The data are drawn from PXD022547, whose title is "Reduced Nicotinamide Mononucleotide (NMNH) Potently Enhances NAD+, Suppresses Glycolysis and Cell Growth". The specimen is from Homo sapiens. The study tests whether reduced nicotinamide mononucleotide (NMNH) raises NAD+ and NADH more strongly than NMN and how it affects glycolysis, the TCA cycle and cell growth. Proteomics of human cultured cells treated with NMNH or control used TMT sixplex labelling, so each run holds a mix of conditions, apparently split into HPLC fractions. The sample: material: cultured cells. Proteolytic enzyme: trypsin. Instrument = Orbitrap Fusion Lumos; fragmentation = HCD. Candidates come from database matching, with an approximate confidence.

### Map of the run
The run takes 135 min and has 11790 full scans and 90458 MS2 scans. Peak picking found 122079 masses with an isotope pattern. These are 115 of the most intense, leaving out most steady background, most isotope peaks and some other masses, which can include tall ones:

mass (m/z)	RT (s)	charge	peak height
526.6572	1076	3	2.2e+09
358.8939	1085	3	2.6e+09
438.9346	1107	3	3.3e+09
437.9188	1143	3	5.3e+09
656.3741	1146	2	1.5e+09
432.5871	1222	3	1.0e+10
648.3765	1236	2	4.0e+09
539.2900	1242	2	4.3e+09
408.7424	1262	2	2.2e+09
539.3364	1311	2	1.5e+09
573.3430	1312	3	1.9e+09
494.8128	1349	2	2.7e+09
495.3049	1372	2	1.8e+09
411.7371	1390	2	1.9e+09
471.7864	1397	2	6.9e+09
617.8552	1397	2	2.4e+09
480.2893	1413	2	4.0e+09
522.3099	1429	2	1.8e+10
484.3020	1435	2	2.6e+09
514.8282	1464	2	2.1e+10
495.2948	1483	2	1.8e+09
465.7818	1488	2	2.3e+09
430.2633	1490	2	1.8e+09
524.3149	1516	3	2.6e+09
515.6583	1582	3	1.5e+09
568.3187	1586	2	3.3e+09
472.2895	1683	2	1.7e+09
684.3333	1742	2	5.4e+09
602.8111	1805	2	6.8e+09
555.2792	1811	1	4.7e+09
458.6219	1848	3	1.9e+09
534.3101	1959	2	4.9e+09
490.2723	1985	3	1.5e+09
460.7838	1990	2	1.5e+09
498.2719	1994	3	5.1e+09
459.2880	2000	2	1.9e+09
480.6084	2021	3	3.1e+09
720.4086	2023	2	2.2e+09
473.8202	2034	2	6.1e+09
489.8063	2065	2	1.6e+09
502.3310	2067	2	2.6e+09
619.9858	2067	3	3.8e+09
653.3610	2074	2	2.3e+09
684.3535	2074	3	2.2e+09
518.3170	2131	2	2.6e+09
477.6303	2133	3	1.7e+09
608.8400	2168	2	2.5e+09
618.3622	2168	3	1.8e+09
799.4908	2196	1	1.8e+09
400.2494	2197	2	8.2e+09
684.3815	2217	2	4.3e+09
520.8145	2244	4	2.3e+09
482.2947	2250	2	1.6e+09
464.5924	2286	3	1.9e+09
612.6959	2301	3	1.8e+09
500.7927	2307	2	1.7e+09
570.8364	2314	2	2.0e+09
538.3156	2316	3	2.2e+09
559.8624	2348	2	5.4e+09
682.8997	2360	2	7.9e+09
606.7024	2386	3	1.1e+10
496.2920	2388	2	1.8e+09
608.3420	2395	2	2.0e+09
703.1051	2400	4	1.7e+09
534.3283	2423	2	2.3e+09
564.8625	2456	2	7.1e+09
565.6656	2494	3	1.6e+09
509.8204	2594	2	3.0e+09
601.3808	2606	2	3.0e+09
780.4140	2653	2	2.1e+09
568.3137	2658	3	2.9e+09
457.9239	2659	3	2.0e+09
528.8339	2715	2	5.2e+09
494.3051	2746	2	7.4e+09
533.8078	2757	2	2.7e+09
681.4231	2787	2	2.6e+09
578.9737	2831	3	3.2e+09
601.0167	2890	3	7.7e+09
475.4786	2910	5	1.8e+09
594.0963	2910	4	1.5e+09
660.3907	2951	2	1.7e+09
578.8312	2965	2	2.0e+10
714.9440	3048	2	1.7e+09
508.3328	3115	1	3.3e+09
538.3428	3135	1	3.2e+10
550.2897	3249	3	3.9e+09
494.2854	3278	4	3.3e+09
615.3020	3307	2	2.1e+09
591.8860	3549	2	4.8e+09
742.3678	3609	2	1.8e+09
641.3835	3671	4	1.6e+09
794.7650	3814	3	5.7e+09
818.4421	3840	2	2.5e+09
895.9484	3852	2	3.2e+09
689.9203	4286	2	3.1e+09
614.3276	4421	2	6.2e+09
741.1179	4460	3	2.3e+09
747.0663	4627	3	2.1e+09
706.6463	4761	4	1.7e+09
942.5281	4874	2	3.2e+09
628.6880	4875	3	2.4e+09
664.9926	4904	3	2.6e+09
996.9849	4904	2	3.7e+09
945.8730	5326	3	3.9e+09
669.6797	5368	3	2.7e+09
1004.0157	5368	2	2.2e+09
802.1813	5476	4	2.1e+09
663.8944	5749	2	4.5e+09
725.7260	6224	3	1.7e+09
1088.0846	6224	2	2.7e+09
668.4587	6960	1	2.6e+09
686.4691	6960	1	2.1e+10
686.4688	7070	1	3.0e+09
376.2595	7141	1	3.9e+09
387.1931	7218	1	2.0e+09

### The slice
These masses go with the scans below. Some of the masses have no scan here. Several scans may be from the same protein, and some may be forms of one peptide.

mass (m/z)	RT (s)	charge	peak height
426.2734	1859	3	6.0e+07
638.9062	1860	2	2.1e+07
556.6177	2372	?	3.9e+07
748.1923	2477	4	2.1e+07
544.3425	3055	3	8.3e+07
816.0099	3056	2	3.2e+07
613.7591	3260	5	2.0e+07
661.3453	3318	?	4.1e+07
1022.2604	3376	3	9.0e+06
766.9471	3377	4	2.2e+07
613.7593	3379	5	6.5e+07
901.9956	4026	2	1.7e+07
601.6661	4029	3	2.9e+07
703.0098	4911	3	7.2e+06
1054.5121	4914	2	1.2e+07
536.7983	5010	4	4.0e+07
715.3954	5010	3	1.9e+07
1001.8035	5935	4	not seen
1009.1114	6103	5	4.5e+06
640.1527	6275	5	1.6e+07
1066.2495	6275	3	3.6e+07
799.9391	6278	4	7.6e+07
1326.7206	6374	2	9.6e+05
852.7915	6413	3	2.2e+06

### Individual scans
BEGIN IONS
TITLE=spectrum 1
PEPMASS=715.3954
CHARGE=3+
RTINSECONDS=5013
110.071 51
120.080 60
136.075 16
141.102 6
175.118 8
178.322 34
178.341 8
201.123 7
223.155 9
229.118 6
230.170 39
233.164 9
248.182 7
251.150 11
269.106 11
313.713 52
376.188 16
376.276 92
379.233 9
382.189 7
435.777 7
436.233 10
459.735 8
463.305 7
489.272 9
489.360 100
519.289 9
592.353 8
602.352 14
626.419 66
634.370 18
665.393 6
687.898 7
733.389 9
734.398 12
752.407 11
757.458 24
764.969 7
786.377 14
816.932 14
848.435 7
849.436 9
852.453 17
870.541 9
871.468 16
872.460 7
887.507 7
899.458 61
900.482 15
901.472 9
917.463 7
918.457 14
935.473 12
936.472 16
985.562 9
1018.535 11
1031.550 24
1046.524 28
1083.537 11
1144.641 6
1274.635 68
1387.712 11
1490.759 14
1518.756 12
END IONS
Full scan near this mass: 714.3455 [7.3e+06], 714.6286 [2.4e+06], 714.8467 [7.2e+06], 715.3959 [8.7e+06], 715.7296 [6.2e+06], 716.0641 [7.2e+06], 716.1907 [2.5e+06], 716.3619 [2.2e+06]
Fragment ions: 489.36 is y2 | 376.28 is y1 | 1274.64 is b12 | 626.42 is y3 | 899.46 is b9 | 120.08 is F immonium | 313.71 is y3^2+ | 110.07 is H immonium | 230.17 is intact tag | 1046.52 is b10 | 757.46 is y4 | 634.37 is y14^3+ | 376.19 is FLD internal | 871.47 is a9 | 786.38 is b8 | 1490.76 is a14 | 1518.76 is b14 | 269.11 is MH internal | 1387.71 is b13 | 251.15 is HL internal | 1018.54 is a10 | 379.23 is y4^2+ | 489.27 is IFLD internal | 985.56 is y6 | 870.54 is y5 | 223.16 is HL-28 internal | 201.12 is DL-28 internal | 435.78 is y5^2+ | 382.19 is LMH internal | 229.12 is DL internal
Best hit: AGDLRDTGIFLDLMHLK(tmt)
Reliability: near certain, 99%
Alternative assignments: none
Source protein: X-ray repair cross-complementing protein 6 (XRCC6, P12956)

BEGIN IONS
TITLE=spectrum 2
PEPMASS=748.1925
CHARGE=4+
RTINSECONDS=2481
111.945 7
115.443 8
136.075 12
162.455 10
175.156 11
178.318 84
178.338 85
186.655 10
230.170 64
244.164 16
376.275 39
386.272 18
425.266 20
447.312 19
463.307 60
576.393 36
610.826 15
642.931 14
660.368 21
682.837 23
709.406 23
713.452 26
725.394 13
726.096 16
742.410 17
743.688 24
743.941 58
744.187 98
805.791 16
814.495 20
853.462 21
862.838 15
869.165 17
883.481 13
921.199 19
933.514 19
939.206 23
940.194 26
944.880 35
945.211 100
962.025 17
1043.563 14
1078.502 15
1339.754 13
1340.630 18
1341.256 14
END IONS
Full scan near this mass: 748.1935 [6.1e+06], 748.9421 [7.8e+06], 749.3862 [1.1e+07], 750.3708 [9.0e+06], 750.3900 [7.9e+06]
Fragment ions: 744.19 is precursor-17^4+ 13C | 230.17 is intact tag | 463.31 is y2 | 743.94 is precursor-17^4+ | 376.28 is y1 | 576.39 is y3 | 713.45 is y4 | 743.69 is precursor-18^4+ | 853.46 is b10^2+ | 814.50 is y5 | 386.27 is b1 | 726.10 is b12^3+ | 642.93 is y7^2+ | 136.08 is Y immonium
Best hit: (tmt)-RPK(tmt)VEYSEEELK(tmt)THISK(tmt)
Reliability: very likely, 90%
Alternative assignments: none
Source protein: X-ray repair cross-complementing protein 6 (XRCC6, P12956)

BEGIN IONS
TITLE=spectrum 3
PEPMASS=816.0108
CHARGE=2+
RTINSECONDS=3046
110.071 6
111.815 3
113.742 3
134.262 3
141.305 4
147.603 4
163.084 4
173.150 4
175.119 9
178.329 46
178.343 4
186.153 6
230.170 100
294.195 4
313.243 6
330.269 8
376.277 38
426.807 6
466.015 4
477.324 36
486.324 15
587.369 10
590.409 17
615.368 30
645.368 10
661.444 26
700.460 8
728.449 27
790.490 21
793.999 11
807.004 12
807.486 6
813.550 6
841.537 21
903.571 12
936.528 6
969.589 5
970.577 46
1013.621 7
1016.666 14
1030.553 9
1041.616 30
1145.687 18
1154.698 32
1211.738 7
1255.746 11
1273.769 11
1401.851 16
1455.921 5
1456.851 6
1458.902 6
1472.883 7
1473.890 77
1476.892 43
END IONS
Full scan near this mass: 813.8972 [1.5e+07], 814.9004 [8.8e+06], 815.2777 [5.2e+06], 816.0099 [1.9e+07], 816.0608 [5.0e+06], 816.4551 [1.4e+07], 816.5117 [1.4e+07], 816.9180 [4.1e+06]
Fragment ions: 230.17 is intact tag | 970.58 is b6 | 376.28 is y1 | 477.32 is y2 | 1154.70 is b8 | 615.37 is b3 | 1041.62 is b7 | 728.45 is b4 | 661.44 is y4 | 790.49 is y5 | 841.54 is b5 | 1145.69 is y8 | 590.41 is y3 | 486.32 is b2 | 1016.67 is y7 | 807.00 is precursor-18^2+ | 903.57 is y6 | 1273.77 is y9 | 1255.75 is b9 | 587.37 is a3 | 700.46 is a4 | 330.27 is a1 | 1013.62 is a7
Best hit: K(tmt)QELLEALTK(tmt)
Reliability: very likely, 90%
Alternative assignments: (tmt)-KQELLEALTK(tmt) - long shot, 10%
Source protein: X-ray repair cross-complementing protein 6 (XRCC6, P12956)

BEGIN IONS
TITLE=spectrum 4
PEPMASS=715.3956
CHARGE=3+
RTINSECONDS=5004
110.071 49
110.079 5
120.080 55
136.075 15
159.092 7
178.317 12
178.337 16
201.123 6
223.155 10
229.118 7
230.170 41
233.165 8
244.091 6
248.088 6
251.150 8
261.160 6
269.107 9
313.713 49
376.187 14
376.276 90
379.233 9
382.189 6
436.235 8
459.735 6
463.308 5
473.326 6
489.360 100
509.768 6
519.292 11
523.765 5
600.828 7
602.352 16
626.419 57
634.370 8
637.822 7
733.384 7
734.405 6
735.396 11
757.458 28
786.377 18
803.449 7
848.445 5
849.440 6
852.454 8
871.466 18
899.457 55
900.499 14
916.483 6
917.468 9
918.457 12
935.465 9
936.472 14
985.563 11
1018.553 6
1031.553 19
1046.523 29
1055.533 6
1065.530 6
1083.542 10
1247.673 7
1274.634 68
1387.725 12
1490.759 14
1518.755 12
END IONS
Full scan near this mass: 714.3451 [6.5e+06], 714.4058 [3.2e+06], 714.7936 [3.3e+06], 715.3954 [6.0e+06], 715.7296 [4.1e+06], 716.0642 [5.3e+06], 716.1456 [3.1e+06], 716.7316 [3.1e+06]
The same precursor as scan 1 and at about the same time. Recurring here: scan 1's y1, y2, y3, y3^2+, y4, y4^2+, y6 and y14^3+.
Fragment ions: 489.36 is y2 | 376.28 is y1 | 1274.63 is b12 | 626.42 is y3 | 120.08 is F immonium | 899.46 is b9 | 110.07 is H immonium | 313.71 is y3^2+ | 230.17 is intact tag | 1046.52 is b10 | 757.46 is y4 | 786.38 is b8 | 871.47 is a9 | 376.19 is FLD internal | 1490.76 is a14 | 1387.73 is b13 | 1518.76 is b14 | 985.56 is y6 | 223.16 is HL-28 internal | 269.11 is MH internal | 379.23 is y4^2+ | 634.37 is y14^3+ | 233.17 is IF-28 internal | 251.15 is HL internal | 637.82 is b12^2+ | 229.12 is DL internal | 261.16 is IF internal | 201.12 is DL-28 internal | 382.19 is LMH internal | 244.09 is b3 | 523.77 is b10^2+
Best hit: AGDLRDTGIFLDLMHLK(tmt)
Reliability: near certain, 99%
Alternative assignments: none
Source protein: X-ray repair cross-complementing protein 6 (XRCC6, P12956)

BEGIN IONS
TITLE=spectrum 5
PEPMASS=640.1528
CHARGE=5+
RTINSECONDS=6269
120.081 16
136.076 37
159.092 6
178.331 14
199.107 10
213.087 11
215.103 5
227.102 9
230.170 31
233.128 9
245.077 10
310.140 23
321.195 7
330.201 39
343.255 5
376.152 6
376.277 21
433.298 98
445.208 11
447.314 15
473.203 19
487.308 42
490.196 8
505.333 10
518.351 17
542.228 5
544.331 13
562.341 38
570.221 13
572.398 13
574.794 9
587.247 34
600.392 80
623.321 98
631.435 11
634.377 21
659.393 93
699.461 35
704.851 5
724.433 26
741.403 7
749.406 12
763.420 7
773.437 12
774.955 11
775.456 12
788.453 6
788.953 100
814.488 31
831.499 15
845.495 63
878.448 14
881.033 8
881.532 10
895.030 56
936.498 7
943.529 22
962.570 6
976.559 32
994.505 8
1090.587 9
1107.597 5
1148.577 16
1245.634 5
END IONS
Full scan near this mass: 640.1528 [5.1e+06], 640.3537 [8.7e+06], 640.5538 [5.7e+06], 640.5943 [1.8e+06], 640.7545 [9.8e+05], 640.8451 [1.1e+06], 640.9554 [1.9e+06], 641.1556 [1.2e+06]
Fragment ions: 788.95 is b10^2+ | 433.30 is y2 | 623.32 is y9^2+ | 659.39 is y4 | 600.39 is b4 | 845.50 is b11^2+ | 895.03 is b12^2+ | 487.31 is b3 | 330.20 is y4^2+ | 562.34 is y3 | 136.08 is Y immonium | 699.46 is b5 | 587.25 is PPDYN internal | 976.56 is b13^2+ | 814.49 is b6 | 230.17 is intact tag | 724.43 is b9^2+ | 310.14 is PPD internal | 943.53 is b7 | 634.38 is EFK(tmt) internal | 376.28 is y1 | 473.20 is YPPD internal | 120.08 is F immonium | 1148.58 is y8 | 572.40 is a4 | 544.33 is y3-18 | 773.44 is y5 | 749.41 is DEFK(tmt) internal | 213.09 is PD internal | 245.08 is DE internal | 505.33 is FK(tmt) internal | 199.11 is PE-28 internal | 574.79 is y8^2+ | 227.10 is PE internal | 490.20 is PDYN internal | 763.42 is EFK(tmt)E internal | 321.20 is y4-18^2+ | 936.50 is y6 | 376.15 is PDY internal | 215.10 is VD internal | 704.85 is y10^2+ | 1245.63 is y9 | 343.26 is b1
Best hit: (tmt)-LGSLVDEFK(tmt)ELVYPPDYNPEGK(tmt)
Reliability: near certain, 99%
Alternative assignments: none
Source protein: X-ray repair cross-complementing protein 6 (XRCC6, P12956)

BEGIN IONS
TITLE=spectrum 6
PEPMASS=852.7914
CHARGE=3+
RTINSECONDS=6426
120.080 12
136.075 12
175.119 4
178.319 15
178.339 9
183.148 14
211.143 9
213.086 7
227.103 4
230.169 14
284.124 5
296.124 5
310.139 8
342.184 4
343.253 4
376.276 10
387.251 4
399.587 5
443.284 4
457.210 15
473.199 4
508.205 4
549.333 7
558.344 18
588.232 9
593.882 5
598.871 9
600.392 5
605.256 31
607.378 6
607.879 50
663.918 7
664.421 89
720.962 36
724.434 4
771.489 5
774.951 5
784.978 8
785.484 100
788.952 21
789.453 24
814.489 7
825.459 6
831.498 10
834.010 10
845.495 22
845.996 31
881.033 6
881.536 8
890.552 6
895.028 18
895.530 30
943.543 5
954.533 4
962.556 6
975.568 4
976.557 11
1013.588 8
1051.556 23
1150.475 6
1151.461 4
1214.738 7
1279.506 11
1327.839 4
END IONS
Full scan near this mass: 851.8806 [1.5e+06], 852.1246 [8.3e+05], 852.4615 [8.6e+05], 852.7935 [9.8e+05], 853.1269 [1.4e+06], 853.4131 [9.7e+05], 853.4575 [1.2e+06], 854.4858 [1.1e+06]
Compared with scan 5, this peptide measures about 640.38 Da lighter. Shared peaks include scan 5's b1, b4, b6, b9^2+, b10^2+, b11^2+, b12^2+ and b13^2+. Moved by the same mass: scan 5's y6 to 296.12 (y2 here), y8 to 508.21 (y4 here), y9 to 605.26 (y5 here).
Fragment ions: 605.26 is y5 | 846.00 is b11^2+ 13C | 895.53 is b12^2+ 13C | 789.45 is b10^2+ 13C | 845.50 is b11^2+ | 788.95 is b10^2+ | 895.03 is b12^2+ | 230.17 is intact tag | 136.08 is Y immonium | 120.08 is F immonium | 976.56 is b13^2+ | 588.23 is y5-17 | 814.49 is b6 | 600.39 is b4 | 296.12 is y2 | 508.21 is y4 | 724.43 is b9^2+ | 343.25 is b1
Best hit: (tmt)-LGSLVDEFK(tmt)ELVYPPDYN
Reliability: near certain, 99%
Alternative assignments: none
Source protein: X-ray repair cross-complementing protein 6 (XRCC6, P12956)

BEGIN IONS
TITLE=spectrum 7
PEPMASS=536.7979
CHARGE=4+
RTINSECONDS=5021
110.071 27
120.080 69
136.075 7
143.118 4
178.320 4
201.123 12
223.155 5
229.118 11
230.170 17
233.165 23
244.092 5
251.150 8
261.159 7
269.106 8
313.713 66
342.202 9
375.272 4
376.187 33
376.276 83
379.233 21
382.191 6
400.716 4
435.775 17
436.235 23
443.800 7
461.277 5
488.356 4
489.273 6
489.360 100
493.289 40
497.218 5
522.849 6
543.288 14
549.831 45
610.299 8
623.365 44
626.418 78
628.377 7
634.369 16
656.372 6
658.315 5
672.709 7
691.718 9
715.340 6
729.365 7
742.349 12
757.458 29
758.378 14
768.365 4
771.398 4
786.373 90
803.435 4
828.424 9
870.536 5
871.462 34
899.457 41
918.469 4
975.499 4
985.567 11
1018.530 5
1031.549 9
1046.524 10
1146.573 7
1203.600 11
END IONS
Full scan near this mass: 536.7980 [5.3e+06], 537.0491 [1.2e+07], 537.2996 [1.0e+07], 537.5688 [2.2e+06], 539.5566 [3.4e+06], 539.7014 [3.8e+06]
Same neutral mass as scan 1, at another charge and at about the same time. Recurring here: that scan's y3, y3^2+, y4, y4^2+, y5, y5^2+, y6 and y14^3+.
Fragment ions: 489.36 is y2 | 786.37 is b8 | 376.28 is y1 | 626.42 is y3 | 120.08 is F immonium | 313.71 is y3^2+ | 549.83 is y7^2+ | 623.37 is y8^2+ | 899.46 is b9 | 493.29 is y6^2+ | 871.46 is a9 | 376.19 is FLD internal | 757.46 is y4 | 110.07 is H immonium | 233.17 is IF-28 internal | 379.23 is y4^2+ | 230.17 is intact tag | 435.78 is y5^2+ | 634.37 is y14^3+ | 758.38 is a8 | 201.12 is DL-28 internal | 985.57 is y6 | 229.12 is DL internal | 1046.52 is b10 | 691.72 is y16^3+ | 342.20 is LDL internal | 610.30 is b6-18 | 269.11 is MH internal | 251.15 is HL internal | 672.71 is y15^3+ | 261.16 is IF internal | 382.19 is LMH internal | 489.27 is IFLD internal | 497.22 is DLMH internal | 223.16 is HL-28 internal | 1018.53 is a10 | 870.54 is y5 | 244.09 is b3 | 768.37 is b8-18
Best hit: AGDLRDTGIFLDLMHLK(tmt)
Reliability: near certain, 99%
Alternative assignments: none
Source protein: X-ray repair cross-complementing protein 6 (XRCC6, P12956)

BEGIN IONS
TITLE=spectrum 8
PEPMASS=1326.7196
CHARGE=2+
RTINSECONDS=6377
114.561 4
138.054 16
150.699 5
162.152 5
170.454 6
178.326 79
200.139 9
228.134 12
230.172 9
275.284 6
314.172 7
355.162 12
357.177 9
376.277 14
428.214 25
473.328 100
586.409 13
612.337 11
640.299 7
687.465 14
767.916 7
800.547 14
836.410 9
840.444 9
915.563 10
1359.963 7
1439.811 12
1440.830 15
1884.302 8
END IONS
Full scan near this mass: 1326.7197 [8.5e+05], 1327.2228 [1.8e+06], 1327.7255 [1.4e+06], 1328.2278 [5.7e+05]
Fragment ions: 473.33 is y2 | 428.21 is b4 | 687.47 is y4 | 800.55 is y5 | 376.28 is y1 | 586.41 is y3 | 228.13 is b2 | 355.16 is PEQ internal | 1439.81 is y11 | 612.34 is b6 | 915.56 is y6 | 230.17 is intact tag | 357.18 is b3 | 200.14 is a2 | 840.44 is b8 | 314.17 is LEA internal | 640.30 is PEQAVD internal
Best hit: NLEALALDLMEPEQAVDLTLPK(tmt)
Reliability: near certain, 99%
Alternative assignments: none
Source protein: X-ray repair cross-complementing protein 6 (XRCC6, P12956)

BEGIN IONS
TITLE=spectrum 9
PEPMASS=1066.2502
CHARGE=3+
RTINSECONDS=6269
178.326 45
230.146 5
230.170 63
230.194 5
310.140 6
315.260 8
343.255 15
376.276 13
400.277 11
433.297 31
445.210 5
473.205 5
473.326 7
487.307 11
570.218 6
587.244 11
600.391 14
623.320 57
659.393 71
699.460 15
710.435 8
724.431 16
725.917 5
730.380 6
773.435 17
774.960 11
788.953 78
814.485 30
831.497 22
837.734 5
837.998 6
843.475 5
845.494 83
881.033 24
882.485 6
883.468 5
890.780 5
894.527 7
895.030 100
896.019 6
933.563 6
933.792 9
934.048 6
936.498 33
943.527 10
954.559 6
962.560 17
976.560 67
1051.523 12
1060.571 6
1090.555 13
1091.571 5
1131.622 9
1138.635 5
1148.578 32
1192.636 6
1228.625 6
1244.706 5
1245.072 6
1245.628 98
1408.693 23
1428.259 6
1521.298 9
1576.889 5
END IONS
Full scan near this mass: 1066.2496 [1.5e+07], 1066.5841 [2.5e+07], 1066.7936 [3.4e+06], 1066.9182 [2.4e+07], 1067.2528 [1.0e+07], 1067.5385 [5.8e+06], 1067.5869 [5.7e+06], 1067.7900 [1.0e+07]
The same neutral mass as scan 5, at another charge and at about the same time. The peaks in common include scan 5's y1, y2, y4, y5, y6, y8, y9 and y9^2+.
Fragment ions: 895.03 is b12^2+ | 1245.63 is y9 | 845.49 is b11^2+ | 788.95 is b10^2+ | 659.39 is y4 | 976.56 is b13^2+ | 230.17 is intact tag | 623.32 is y9^2+ | 936.50 is y6 | 1148.58 is y8 | 433.30 is y2 | 814.49 is b6 | 1408.69 is y10 | 773.44 is y5 | 724.43 is b9^2+ | 343.26 is b1 | 699.46 is b5 | 600.39 is b4 | 376.28 is y1 | 1051.52 is y7 | 587.24 is PPDYN internal | 400.28 is b2 | 487.31 is b3 | 943.53 is b7 | 315.26 is a1 | 1060.57 is precursor-17^3+ | 310.14 is PPD internal | 1576.89 is b10 | 473.21 is YPPD internal
Best hit: (tmt)-LGSLVDEFK(tmt)ELVYPPDYNPEGK(tmt)
Reliability: near certain, 99%
Alternative assignments: none
Source protein: X-ray repair cross-complementing protein 6 (XRCC6, P12956)

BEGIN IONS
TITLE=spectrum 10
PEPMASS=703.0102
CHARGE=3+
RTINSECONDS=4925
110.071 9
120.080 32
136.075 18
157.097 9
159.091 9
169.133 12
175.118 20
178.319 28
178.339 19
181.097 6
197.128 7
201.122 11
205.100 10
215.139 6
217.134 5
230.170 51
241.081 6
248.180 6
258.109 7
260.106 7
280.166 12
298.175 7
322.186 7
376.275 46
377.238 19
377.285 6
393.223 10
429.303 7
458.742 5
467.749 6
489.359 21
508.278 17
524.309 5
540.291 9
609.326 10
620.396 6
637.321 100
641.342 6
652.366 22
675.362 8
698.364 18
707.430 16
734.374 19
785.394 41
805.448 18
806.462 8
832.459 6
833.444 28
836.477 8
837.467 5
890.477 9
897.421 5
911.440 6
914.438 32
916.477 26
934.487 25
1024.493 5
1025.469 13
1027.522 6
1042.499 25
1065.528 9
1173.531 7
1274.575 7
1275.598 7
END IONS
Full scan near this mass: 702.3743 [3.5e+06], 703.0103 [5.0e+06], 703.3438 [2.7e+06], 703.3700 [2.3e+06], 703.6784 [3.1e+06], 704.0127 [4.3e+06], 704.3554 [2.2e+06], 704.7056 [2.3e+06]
Fragment ions: 637.32 is b3 | 230.17 is intact tag | 785.39 is y7 | 120.08 is F immonium | 914.44 is y8 | 833.44 is b5 | 916.48 is b6-18 | 934.49 is b6 | 1042.50 is y9 | 175.12 is y1 | 377.24 is b1 | 734.37 is b4 | 805.45 is a5 | 698.36 is y6 | 508.28 is b2 | 1025.47 is y9-17 | 280.17 is PVT-18 internal | 169.13 is PV-28 internal | 201.12 is VT internal | 609.33 is a3 | 393.22 is y3 | 540.29 is y4 | 1065.53 is b7 | 322.19 is y2 | 1274.58 is y11 | 258.11 is QE internal | 260.11 is MQ internal | 197.13 is PV internal | 298.18 is PVT internal | 1173.53 is y10 | 641.34 is y5 | 897.42 is y8-17 | 1024.49 is y9-18
Best hit: (tmt)-FMEPVTMQESGTFAFR
Reliability: near certain, 99%
Alternative assignments: none
Source protein: Plexin-B2 (PLXNB2, O15031)

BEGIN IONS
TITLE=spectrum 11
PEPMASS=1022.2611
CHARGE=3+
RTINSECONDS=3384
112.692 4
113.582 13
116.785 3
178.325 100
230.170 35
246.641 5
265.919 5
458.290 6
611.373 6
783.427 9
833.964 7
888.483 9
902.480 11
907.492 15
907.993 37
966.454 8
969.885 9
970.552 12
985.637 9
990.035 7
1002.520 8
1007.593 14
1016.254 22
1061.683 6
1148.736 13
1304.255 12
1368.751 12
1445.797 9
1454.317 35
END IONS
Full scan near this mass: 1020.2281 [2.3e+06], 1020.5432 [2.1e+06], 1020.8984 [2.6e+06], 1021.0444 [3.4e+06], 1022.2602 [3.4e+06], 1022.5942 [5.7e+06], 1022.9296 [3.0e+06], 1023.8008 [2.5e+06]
Fragment ions: 230.17 is intact tag | 1016.25 is precursor-18^3+ | 1148.74 is y7 | 1304.26 is y17^2+ | 1368.75 is y18^2+ | 902.48 is b11^2+ | 985.64 is y12^2+ | 783.43 is b9^2+ | 1002.52 is b13^2+ | 966.45 is b6 | 833.96 is b10^2+ | 458.29 is b2
Best hit: (tmt)-VEYSEEELK(tmt)THISK(tmt)GTLGK(tmt)
Reliability: near certain, 99%
Alternative assignments: none
Source protein: X-ray repair cross-complementing protein 6 (XRCC6, P12956)

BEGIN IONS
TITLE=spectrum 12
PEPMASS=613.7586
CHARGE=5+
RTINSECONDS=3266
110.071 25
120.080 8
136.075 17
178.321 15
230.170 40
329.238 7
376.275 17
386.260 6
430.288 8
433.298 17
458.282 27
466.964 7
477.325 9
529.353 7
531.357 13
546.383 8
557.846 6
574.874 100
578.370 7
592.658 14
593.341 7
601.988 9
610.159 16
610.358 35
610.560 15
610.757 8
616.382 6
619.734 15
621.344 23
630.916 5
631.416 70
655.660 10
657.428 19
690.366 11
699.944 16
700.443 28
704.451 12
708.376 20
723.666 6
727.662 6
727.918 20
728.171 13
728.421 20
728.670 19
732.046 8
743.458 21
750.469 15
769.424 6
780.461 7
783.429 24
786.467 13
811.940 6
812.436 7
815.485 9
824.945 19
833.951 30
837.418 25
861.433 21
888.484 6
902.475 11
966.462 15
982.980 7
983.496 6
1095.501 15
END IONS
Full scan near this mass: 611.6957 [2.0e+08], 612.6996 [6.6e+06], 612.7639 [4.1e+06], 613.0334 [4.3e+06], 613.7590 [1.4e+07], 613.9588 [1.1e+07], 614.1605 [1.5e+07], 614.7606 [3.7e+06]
The same neutral mass as scan 11, at another charge, but 2 min earlier. Recurring here: scan 11's b2, b6, b9^2+, b10^2+ and b11^2+.
Fragment ions: 574.87 is y7^2+ | 631.42 is y8^2+ | 230.17 is intact tag | 610.36 is precursor-17^5+ | 833.95 is b10^2+ | 700.44 is y13^3+ | 458.28 is b2 | 837.42 is b5 | 110.07 is H immonium | 783.43 is b9^2+ | 621.34 is b3 | 743.46 is y14^3+ | 708.38 is b4 | 657.43 is y12^3+ | 824.95 is b10-18^2+ | 376.28 is y1 | 136.08 is Y immonium | 433.30 is y2 | 699.94 is y9^2+ | 610.16 is precursor-18^5+ | 750.47 is y10^2+ | 1095.50 is b7 | 610.56 is precursor-17^5+ 13C | 966.46 is b6 | 619.73 is y11^3+ | 531.36 is y6^2+ | 786.47 is y15^3+ | 704.45 is y5 | 902.48 is b11^2+ | 690.37 is b4-18 | 815.49 is y16^3+ | 601.99 is b11^3+ | 430.29 is a2 | 546.38 is y3 | 610.76 is precursor-17^5+ 13C2 | 329.24 is b1 | 466.96 is y9^3+ | 529.35 is y3-17
Best hit: (tmt)-VEYSEEELK(tmt)THISK(tmt)GTLGK(tmt)
Reliability: near certain, 99%
Alternative assignments: none
Source protein: X-ray repair cross-complementing protein 6 (XRCC6, P12956)

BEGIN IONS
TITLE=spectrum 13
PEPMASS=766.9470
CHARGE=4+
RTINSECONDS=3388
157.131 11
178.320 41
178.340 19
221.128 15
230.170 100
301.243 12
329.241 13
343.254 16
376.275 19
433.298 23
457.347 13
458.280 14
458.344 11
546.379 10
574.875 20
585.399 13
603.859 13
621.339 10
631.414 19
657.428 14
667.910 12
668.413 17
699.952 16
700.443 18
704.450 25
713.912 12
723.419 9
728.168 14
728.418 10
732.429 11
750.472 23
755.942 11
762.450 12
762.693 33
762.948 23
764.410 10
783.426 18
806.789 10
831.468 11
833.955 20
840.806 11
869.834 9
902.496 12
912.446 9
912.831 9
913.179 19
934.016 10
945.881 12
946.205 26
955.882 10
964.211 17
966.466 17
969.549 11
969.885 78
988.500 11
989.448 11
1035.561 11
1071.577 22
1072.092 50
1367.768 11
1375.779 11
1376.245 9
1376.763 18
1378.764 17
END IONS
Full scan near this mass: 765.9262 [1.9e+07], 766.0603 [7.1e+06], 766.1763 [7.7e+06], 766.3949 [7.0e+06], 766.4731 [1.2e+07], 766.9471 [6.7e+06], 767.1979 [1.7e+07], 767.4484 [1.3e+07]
Same neutral mass as scan 12, in a different charge state, but 2 min later. Shared peaks include scan 12's y3, y5, y7^2+, y8^2+, y9^2+, y10^2+, y12^3+ and y13^3+.
Fragment ions: 230.17 is intact tag | 762.69 is precursor-17^4+ | 704.45 is y5 | 750.47 is y10^2+ | 762.95 is precursor-17^4+ 13C | 433.30 is y2 | 574.88 is y7^2+ | 833.96 is b10^2+ | 631.41 is y8^2+ | 376.28 is y1 | 783.43 is b9^2+ | 700.44 is y13^3+ | 966.47 is b6 | 699.95 is y9^2+ | 657.43 is y12^3+ | 458.28 is b2 | 329.24 is b1 | 902.50 is b11^2+ | 301.24 is a1 | 762.45 is precursor-18^4+ | 546.38 is y3 | 806.79 is b15^3+ | 621.34 is b3 | 869.83 is y17^3+
Best hit: (tmt)-VEYSEEELK(tmt)THISK(tmt)GTLGK(tmt)
Reliability: near certain, 99%
Alternative assignments: none
Source protein: X-ray repair cross-complementing protein 6 (XRCC6, P12956)

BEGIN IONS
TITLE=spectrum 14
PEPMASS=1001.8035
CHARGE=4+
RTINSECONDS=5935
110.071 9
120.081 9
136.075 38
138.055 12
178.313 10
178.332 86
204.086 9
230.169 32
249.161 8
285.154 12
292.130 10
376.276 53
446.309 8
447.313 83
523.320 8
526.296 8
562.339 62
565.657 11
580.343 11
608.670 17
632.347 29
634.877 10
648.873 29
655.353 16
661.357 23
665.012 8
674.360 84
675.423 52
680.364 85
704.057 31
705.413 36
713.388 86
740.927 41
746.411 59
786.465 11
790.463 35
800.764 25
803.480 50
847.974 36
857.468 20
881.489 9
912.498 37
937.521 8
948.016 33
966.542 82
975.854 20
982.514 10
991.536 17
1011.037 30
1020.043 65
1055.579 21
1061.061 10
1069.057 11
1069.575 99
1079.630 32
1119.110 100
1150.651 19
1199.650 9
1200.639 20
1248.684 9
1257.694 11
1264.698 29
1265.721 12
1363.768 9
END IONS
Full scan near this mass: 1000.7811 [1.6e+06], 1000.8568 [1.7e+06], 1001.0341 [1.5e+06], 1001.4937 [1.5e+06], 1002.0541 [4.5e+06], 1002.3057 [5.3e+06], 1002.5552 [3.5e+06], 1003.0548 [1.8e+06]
Fragment ions: 1119.11 is b17^2+ | 1069.58 is b16^2+ | 713.39 is b16^3+ | 680.36 is b15^3+ | 447.31 is y2 | 966.54 is y6 | 1020.04 is b15^2+ | 562.34 is y3 | 746.41 is y12^2+ | 376.28 is y1 | 675.42 is y4 | 803.48 is y5 | 740.93 is b9^2+ | 136.08 is Y immonium | 912.50 is b12^2+ | 847.97 is b11^2+ | 705.41 is b8^2+ | 790.46 is b10^2+ | 948.02 is b13^2+ | 1079.63 is y7 | 230.17 is intact tag | 1011.04 is b15-18^2+ | 1264.70 is y9 | 648.87 is b7^2+ | 632.35 is b13^3+ | 800.76 is b18^3+ | 661.36 is b14^3+ | 1055.58 is y18^2+ | 975.85 is b24^3+ | 857.47 is b20^3+ | 1200.64 is b18^2+ | 1150.65 is y8 | 608.67 is b12^3+ | 991.54 is b14^2+ | 285.15 is AVN internal | 786.47 is b3-17 | 580.34 is b6^2+ | 565.66 is b11^3+ | 982.51 is b14-18^2+ | 1061.06 is b16-17^2+ | 292.13 is YQ internal | 1248.68 is b19-17^2+ | 1363.77 is y10 | 110.07 is H immonium | 523.32 is b5^2+
Best hit: (tmt)-SEK(tmt)ELNHLAVDEASGVVYLGAVNALYQLDAK(tmt)
Reliability: near certain, 99%
Alternative assignments: none
Source protein: Plexin-B2 (PLXNB2, O15031)

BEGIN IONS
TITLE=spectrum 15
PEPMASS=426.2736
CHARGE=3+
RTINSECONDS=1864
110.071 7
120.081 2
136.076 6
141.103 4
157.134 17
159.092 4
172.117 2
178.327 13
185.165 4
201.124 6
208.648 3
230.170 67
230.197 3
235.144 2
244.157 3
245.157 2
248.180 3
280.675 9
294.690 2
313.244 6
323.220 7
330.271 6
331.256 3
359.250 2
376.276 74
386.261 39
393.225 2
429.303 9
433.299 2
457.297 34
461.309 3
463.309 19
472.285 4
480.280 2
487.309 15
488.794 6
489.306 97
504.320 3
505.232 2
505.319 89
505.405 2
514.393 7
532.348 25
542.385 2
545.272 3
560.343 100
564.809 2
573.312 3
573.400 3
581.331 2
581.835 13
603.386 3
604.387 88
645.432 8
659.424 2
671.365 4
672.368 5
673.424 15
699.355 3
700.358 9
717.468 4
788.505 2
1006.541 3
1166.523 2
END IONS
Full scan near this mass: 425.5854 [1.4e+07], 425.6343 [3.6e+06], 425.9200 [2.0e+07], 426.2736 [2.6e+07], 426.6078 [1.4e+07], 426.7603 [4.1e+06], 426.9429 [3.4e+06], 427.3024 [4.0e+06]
Fragment ions: 560.34 is b3 | 489.31 is b2 | 505.32 is y2 | 604.39 is y3 | 376.28 is y1 | 230.17 is intact tag | 532.35 is a3 | 487.31 is y2-18 | 673.42 is b4 | 280.68 is b3^2+ | 429.30 is K(tmt)A internal | 645.43 is a4 | 717.47 is y4 | 461.31 is a2 | 244.16 is y2-18^2+ | 359.25 is y1-17 | 245.16 is b2^2+ | 542.39 is K(tmt)AI internal | 788.51 is y5
Best hit: MK(tmt)AIVEK(tmt)
Reliability: near certain, 98%
Alternative assignments: none
Source protein: X-ray repair cross-complementing protein 6 (XRCC6, P12956)

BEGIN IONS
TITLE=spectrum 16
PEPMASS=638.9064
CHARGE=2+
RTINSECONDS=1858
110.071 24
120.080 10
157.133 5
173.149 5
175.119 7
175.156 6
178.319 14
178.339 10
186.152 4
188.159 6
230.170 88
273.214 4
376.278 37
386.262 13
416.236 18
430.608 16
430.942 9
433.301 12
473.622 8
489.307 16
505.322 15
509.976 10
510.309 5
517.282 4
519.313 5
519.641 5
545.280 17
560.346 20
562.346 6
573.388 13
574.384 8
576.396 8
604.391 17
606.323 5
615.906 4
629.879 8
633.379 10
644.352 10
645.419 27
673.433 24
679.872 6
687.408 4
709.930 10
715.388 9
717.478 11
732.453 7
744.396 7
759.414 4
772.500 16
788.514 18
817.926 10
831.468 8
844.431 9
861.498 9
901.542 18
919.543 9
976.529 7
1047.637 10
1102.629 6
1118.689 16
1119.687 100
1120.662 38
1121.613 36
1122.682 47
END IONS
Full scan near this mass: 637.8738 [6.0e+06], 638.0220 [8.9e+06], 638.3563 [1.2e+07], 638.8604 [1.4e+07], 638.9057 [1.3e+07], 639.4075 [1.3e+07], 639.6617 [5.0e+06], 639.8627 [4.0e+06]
Same neutral mass as scan 15, in a different charge state and at about the same time. The peaks in common include that scan's b2, b3, b4, y1, y2, y3, y4 and y5.
Fragment ions: 230.17 is intact tag | 376.28 is y1 | 673.43 is b4 | 560.35 is b3 | 788.51 is y5 | 901.54 is b6 | 604.39 is y3 | 489.31 is b2 | 772.50 is b5 | 505.32 is y2 | 573.39 is y6^2+ | 717.48 is y4
Best hit: MK(tmt)AIVEK(tmt)
Reliability: near certain, 99%
Alternative assignments: none
Source protein: X-ray repair cross-complementing protein 6 (XRCC6, P12956)

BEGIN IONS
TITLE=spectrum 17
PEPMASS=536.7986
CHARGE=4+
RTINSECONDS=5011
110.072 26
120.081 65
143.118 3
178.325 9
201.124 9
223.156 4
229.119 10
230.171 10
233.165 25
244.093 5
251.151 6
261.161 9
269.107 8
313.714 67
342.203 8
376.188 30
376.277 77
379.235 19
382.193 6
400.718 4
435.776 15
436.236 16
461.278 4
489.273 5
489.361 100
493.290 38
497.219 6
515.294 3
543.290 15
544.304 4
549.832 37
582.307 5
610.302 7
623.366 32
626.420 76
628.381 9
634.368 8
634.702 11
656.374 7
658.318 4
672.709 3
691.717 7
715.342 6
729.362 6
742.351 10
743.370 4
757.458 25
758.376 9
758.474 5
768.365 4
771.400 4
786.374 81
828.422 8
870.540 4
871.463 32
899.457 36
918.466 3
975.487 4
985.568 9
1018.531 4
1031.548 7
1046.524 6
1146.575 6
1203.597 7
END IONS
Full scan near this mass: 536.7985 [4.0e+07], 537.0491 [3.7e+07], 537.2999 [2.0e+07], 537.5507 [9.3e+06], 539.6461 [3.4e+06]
The same neutral mass as scan 4, in a different charge state and at about the same time. The peaks in common include scan 4's y1, y2, y3, y3^2+, y4, y4^2+, y6 and y14^3+.
Fragment ions: 489.36 is y2 | 786.37 is b8 | 376.28 is y1 | 626.42 is y3 | 313.71 is y3^2+ | 120.08 is F immonium | 493.29 is y6^2+ | 549.83 is y7^2+ | 899.46 is b9 | 871.46 is a9 | 623.37 is y8^2+ | 376.19 is FLD internal | 110.07 is H immonium | 757.46 is y4 | 233.17 is IF-28 internal | 379.24 is y4^2+ | 435.78 is y5^2+ | 634.70 is y14^3+ 13C | 229.12 is DL internal | 230.17 is intact tag | 985.57 is y6 | 201.12 is DL-28 internal | 758.38 is a8 | 261.16 is IF internal | 828.42 is b15^2+ | 634.37 is y14^3+ | 342.20 is LDL internal | 269.11 is MH internal | 610.30 is b6-18 | 691.72 is y16^3+ | 382.19 is LMH internal | 251.15 is HL internal | 729.36 is b7 | 1046.52 is b10 | 497.22 is DLMH internal | 244.09 is b3 | 489.27 is IFLD internal | 870.54 is y5 | 223.16 is HL-28 internal | 768.37 is b8-18 | 1018.53 is a10 | 672.71 is y15^3+
Best hit: AGDLRDTGIFLDLMHLK(tmt)
Reliability: near certain, 99%
Alternative assignments: none
Source protein: X-ray repair cross-complementing protein 6 (XRCC6, P12956)

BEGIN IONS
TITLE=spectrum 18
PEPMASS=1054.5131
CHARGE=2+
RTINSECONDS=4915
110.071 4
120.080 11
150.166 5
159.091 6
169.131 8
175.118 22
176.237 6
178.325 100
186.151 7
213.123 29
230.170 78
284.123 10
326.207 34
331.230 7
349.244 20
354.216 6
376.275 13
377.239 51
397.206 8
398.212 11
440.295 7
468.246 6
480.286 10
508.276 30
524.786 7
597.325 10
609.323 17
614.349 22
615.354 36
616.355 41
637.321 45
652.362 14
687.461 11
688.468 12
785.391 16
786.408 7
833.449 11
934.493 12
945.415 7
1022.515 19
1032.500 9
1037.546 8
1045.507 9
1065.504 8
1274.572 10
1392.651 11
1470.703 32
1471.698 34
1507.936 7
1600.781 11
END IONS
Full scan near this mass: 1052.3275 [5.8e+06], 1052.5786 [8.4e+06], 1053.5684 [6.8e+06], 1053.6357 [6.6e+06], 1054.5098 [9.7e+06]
Fragment ions: 230.17 is intact tag | 377.24 is b1 | 637.32 is b3 | 1471.70 is y13 13C | 1470.70 is y13 | 508.28 is b2 | 175.12 is y1 | 349.24 is a1 | 609.32 is a3 | 785.39 is y7 | 934.49 is b6 | 120.08 is F immonium | 1392.65 is b10-17 | 833.45 is b5 | 1274.57 is y11 | 480.29 is a2 | 1045.51 is precursor-17^2+
Best hit: (tmt)-FMEPVTMQESGTFAFR at M+1
Reliability: very likely, 85%
Alternative assignments: anything else - long shot, 15%
Source protein: Plexin-B2 (PLXNB2, O15031)

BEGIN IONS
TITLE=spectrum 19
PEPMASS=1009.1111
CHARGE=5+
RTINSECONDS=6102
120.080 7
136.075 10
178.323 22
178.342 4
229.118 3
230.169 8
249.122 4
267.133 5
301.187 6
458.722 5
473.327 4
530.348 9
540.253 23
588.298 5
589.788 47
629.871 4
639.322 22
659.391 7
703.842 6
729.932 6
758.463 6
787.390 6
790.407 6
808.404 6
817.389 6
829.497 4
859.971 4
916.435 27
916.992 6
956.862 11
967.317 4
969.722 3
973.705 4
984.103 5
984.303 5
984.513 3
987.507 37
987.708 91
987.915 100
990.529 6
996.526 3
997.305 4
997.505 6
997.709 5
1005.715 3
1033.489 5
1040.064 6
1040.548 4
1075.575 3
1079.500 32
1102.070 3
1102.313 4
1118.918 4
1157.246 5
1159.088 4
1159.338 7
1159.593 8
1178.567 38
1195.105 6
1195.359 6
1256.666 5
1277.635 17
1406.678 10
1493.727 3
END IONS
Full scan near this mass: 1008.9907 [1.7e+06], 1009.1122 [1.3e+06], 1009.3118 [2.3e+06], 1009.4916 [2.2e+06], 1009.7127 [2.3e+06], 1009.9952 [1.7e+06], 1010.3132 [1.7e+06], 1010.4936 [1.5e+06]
Fragment ions: 136.08 is Y immonium | 230.17 is intact tag | 120.08 is F immonium | 990.53 is b7 | 473.33 is y2 | 1005.72 is precursor-17^5+ | 1493.73 is b12
Best hit: (tmt)-AM(ox)TLQEAEAFVGAERC(cam)TMK(tmt)TLTETDLYC(cam)EPPEVQPPPK(tmt)
Reliability: long shot, 35%
Alternative assignments: anything else - likely, 65%
Source protein: Plexin-B2 (PLXNB2, O15031), if the peptide is right

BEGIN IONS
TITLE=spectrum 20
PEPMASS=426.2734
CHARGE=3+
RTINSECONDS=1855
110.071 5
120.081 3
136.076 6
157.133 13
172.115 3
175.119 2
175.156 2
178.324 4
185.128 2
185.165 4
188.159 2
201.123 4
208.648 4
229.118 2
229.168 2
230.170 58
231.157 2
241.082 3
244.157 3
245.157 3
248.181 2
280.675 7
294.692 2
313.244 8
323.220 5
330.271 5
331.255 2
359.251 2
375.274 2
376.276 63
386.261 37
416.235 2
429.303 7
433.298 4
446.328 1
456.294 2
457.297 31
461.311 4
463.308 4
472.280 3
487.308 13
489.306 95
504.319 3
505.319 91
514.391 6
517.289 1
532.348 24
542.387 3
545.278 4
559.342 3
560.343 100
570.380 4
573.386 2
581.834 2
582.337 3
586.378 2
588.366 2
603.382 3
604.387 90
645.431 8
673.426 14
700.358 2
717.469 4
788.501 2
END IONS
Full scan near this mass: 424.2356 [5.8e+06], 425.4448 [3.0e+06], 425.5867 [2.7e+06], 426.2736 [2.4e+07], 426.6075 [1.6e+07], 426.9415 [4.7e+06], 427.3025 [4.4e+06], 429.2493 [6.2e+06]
The same neutral mass as scan 16, in a different charge state and at about the same time. Shared peaks include scan 16's b3, b4, y1, y2, y3, y4, y5 and y6^2+.
Fragment ions: 560.34 is b3 | 489.31 is b2 | 505.32 is y2 | 604.39 is y3 | 376.28 is y1 | 230.17 is intact tag | 532.35 is a3 | 673.43 is b4 | 157.13 is AI-28 internal | 487.31 is y2-18 | 645.43 is a4 | 429.30 is K(tmt)A internal | 280.68 is b3^2+ | 201.12 is VE-28 internal | 717.47 is y4 | 461.31 is a2 | 472.28 is b2-17 | 542.39 is K(tmt)AI internal | 244.16 is y2-18^2+ | 245.16 is b2^2+ | 185.13 is AI internal | 359.25 is y1-17 | 586.38 is y3-18 | 788.50 is y5 | 229.12 is VE internal | 573.39 is y6^2+
Best hit: MK(tmt)AIVEK(tmt)
Reliability: near certain, 99%
Alternative assignments: none
Source protein: X-ray repair cross-complementing protein 6 (XRCC6, P12956)

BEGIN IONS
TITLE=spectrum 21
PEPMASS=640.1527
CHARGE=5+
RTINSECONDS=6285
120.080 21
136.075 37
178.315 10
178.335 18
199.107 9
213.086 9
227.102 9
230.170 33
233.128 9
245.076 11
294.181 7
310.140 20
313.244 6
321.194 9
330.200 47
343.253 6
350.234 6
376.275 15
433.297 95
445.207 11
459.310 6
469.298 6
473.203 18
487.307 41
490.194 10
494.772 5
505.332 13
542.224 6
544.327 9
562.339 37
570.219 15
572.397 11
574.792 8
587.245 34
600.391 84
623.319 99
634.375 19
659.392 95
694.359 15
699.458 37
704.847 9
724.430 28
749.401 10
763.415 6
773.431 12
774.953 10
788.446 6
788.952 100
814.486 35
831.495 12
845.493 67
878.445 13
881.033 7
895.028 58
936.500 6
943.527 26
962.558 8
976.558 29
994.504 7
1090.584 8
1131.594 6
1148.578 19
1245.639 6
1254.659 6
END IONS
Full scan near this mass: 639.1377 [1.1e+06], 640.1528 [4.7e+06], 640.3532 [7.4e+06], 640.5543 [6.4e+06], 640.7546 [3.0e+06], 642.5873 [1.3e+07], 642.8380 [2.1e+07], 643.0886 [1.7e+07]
The same precursor as scan 5 and at about the same time. Recurring here: that scan's y4^2+, y5, y6, y8, y8^2+, y9, y9^2+ and y10^2+.
Fragment ions: 788.95 is b10^2+ | 623.32 is y9^2+ | 659.39 is y4 | 433.30 is y2 | 600.39 is b4 | 845.49 is b11^2+ | 895.03 is b12^2+ | 330.20 is y4^2+ | 487.31 is b3 | 699.46 is b5 | 136.08 is Y immonium | 562.34 is y3 | 814.49 is b6 | 587.25 is PPDYN internal | 230.17 is intact tag | 976.56 is b13^2+ | 724.43 is b9^2+ | 943.53 is b7 | 120.08 is F immonium | 310.14 is PPD internal | 1148.58 is y8 | 634.38 is EFK(tmt) internal | 473.20 is YPPD internal | 376.28 is y1 | 505.33 is FK(tmt) internal | 773.43 is y5 | 572.40 is a4 | 245.08 is DE internal | 490.19 is PDYN internal | 749.40 is DEFK(tmt) internal | 213.09 is PD internal | 227.10 is PE internal | 199.11 is PE-28 internal | 321.19 is y4-18^2+ | 544.33 is y3-18 | 704.85 is y10^2+ | 574.79 is y8^2+ | 936.50 is y6 | 763.42 is EFK(tmt)E internal | 469.30 is b3-18 | 459.31 is a3 | 343.25 is b1 | 1245.64 is y9
Best hit: (tmt)-LGSLVDEFK(tmt)ELVYPPDYNPEGK(tmt)
Reliability: near certain, 99%
Alternative assignments: none
Source protein: X-ray repair cross-complementing protein 6 (XRCC6, P12956)

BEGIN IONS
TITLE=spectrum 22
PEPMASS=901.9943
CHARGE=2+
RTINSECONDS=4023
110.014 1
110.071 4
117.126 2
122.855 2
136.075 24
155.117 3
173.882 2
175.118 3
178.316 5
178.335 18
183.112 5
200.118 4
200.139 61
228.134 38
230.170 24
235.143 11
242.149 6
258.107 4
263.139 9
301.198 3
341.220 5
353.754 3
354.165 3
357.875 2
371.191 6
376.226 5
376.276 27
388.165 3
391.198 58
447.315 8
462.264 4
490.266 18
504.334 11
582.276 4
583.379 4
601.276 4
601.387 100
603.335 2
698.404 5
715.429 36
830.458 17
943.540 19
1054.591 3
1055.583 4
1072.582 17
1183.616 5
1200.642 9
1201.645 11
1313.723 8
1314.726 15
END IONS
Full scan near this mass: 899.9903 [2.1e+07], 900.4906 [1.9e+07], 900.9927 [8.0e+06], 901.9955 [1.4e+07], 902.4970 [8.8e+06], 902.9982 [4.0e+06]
Fragment ions: 601.39 is y4 | 200.14 is a2 | 391.20 is b3 | 228.13 is b2 | 715.43 is y5 | 376.28 is y1 | 136.08 is Y immonium | 230.17 is intact tag | 943.54 is y7 | 490.27 is b4 | 1072.58 is y8 | 830.46 is y6 | 235.14 is YV-28 internal | 504.33 is y3 | 1201.65 is y9 13C | 1200.64 is y9 | 263.14 is YV internal | 1313.72 is y10 | 447.32 is y2 | 242.15 is LQ internal | 371.19 is LQE internal | 1183.62 is y9-17 | 698.40 is y5-17 | 341.22 is VLQ internal | 258.11 is QE internal | 583.38 is y4-18
Best hit: NIYVLQELDNPGAK(tmt)
Reliability: near certain, 99%
Alternative assignments: none
Source protein: X-ray repair cross-complementing protein 6 (XRCC6, P12956)

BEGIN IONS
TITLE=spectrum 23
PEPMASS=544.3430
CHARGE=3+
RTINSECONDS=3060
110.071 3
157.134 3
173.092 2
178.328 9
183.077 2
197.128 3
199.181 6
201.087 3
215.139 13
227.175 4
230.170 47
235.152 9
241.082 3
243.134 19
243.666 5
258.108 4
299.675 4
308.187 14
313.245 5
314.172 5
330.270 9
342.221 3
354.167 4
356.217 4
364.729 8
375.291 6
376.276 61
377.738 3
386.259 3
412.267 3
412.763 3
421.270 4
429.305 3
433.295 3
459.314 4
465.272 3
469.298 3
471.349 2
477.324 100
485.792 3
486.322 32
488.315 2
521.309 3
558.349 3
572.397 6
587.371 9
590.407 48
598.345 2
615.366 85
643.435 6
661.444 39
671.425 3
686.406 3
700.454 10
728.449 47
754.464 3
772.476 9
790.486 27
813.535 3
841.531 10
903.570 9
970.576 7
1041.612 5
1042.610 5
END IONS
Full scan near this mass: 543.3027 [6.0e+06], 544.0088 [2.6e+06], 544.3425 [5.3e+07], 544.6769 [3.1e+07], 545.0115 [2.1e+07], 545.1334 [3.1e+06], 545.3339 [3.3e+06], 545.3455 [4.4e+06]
Same neutral mass as scan 3, in a different charge state and at about the same time. Shared peaks include that scan's b6, b7, y1, y2, y3, y4, y5 and y6.
Fragment ions: 477.32 is y2 | 615.37 is b3 | 376.28 is y1 | 590.41 is y3 | 230.17 is intact tag | 728.45 is b4 | 661.44 is y4 | 486.32 is b2 | 790.49 is y5 | 243.13 is EL internal | 308.19 is b3^2+ | 215.14 is LT internal | 841.53 is b5 | 700.45 is a4 | 903.57 is y6 | 235.15 is b2-17^2+ | 587.37 is a3 | 772.48 is y5-18 | 330.27 is a1 | 364.73 is b4^2+ | 970.58 is b6 | 572.40 is y3-18 | 643.44 is y4-18 | 199.18 is LL-28 internal | 314.17 is LEA internal | 1042.61 is b7 13C | 1041.61 is b7 | 243.67 is b2^2+ | 258.11 is QE internal | 356.22 is b4-17^2+ | 299.68 is b3-17^2+ | 459.31 is y2-18 | 421.27 is b5^2+ | 227.18 is LL internal | 813.54 is a5 | 197.13 is LT-18 internal | 485.79 is b6^2+ | 469.30 is b2-17 | 521.31 is b7^2+ | 412.27 is b5-18^2+ | 201.09 is EA internal | 598.35 is b3-17 | 173.09 is EA-28 internal | 183.08 is EA-18 internal
Best hit: K(tmt)QELLEALTK(tmt)
Reliability: toss-up, 50%
Alternative assignments: (tmt)-KQELLEALTK(tmt) - toss-up, 45%
Source protein: X-ray repair cross-complementing protein 6 (XRCC6, P12956)

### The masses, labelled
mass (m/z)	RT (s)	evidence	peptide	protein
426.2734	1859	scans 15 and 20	MK(tmt)AIVEK(tmt)	XRCC6
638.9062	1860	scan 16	MK(tmt)AIVEK(tmt)	XRCC6
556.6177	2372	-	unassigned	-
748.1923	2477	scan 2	(tmt)-RPK(tmt)VEYSEEELK(tmt)THISK(tmt)	XRCC6
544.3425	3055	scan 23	K(tmt)QELLEALTK(tmt) (site uncertain)	XRCC6
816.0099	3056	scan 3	K(tmt)QELLEALTK(tmt) (site uncertain)	XRCC6
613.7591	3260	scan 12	(tmt)-VEYSEEELK(tmt)THISK(tmt)GTLGK(tmt)	XRCC6
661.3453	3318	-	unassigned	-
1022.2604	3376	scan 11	(tmt)-VEYSEEELK(tmt)THISK(tmt)GTLGK(tmt)	XRCC6
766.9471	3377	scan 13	(tmt)-VEYSEEELK(tmt)THISK(tmt)GTLGK(tmt)	XRCC6
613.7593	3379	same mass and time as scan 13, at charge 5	(tmt)-VEYSEEELK(tmt)THISK(tmt)GTLGK(tmt)	XRCC6
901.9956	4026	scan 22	NIYVLQELDNPGAK(tmt)	XRCC6
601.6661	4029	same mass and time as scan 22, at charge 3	NIYVLQELDNPGAK(tmt)	XRCC6
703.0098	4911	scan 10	(tmt)-FMEPVTMQESGTFAFR	PLXNB2
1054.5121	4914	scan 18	(tmt)-FMEPVTMQESGTFAFR at M+1	PLXNB2
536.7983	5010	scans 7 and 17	AGDLRDTGIFLDLMHLK(tmt)	XRCC6
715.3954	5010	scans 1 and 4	AGDLRDTGIFLDLMHLK(tmt)	XRCC6
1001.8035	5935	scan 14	(tmt)-SEK(tmt)ELNHLAVDEASGVVYLGAVNALYQLDAK(tmt)	PLXNB2
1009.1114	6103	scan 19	(tmt)-AM(ox)TLQEAEAFVGAERC(cam)TMK(tmt)TLTETDLYC(cam)EPPEVQPPPK(tmt) (only a guess)	PLXNB2, if the peptide is right
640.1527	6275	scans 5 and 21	(tmt)-LGSLVDEFK(tmt)ELVYPPDYNPEGK(tmt)	XRCC6
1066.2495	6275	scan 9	(tmt)-LGSLVDEFK(tmt)ELVYPPDYNPEGK(tmt)	XRCC6
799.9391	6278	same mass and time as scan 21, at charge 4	(tmt)-LGSLVDEFK(tmt)ELVYPPDYNPEGK(tmt)	XRCC6
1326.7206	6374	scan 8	NLEALALDLMEPEQAVDLTLPK(tmt)	XRCC6
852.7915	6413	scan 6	(tmt)-LGSLVDEFK(tmt)ELVYPPDYN	XRCC6

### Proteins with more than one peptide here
- Scans 1, 2, 3, 4, 5, 6, 7, 8, 9, 11, 12, 13, 15, 16, 17, 20, 21, 22 and 23: 9 peptides of X-ray repair cross-complementing protein 6 (XRCC6, P12956). These scans cover residues 101-114, 190-206, 462-468, 489-510, 518-539, 554-575 and 596-605 of its 609 residues.
- Scans 10, 14 and 18: 2 peptides of Plexin-B2 (PLXNB2, O15031). These scans cover residues 30-60 and 709-724 of its 1838 residues. Scan 19 may belong here too.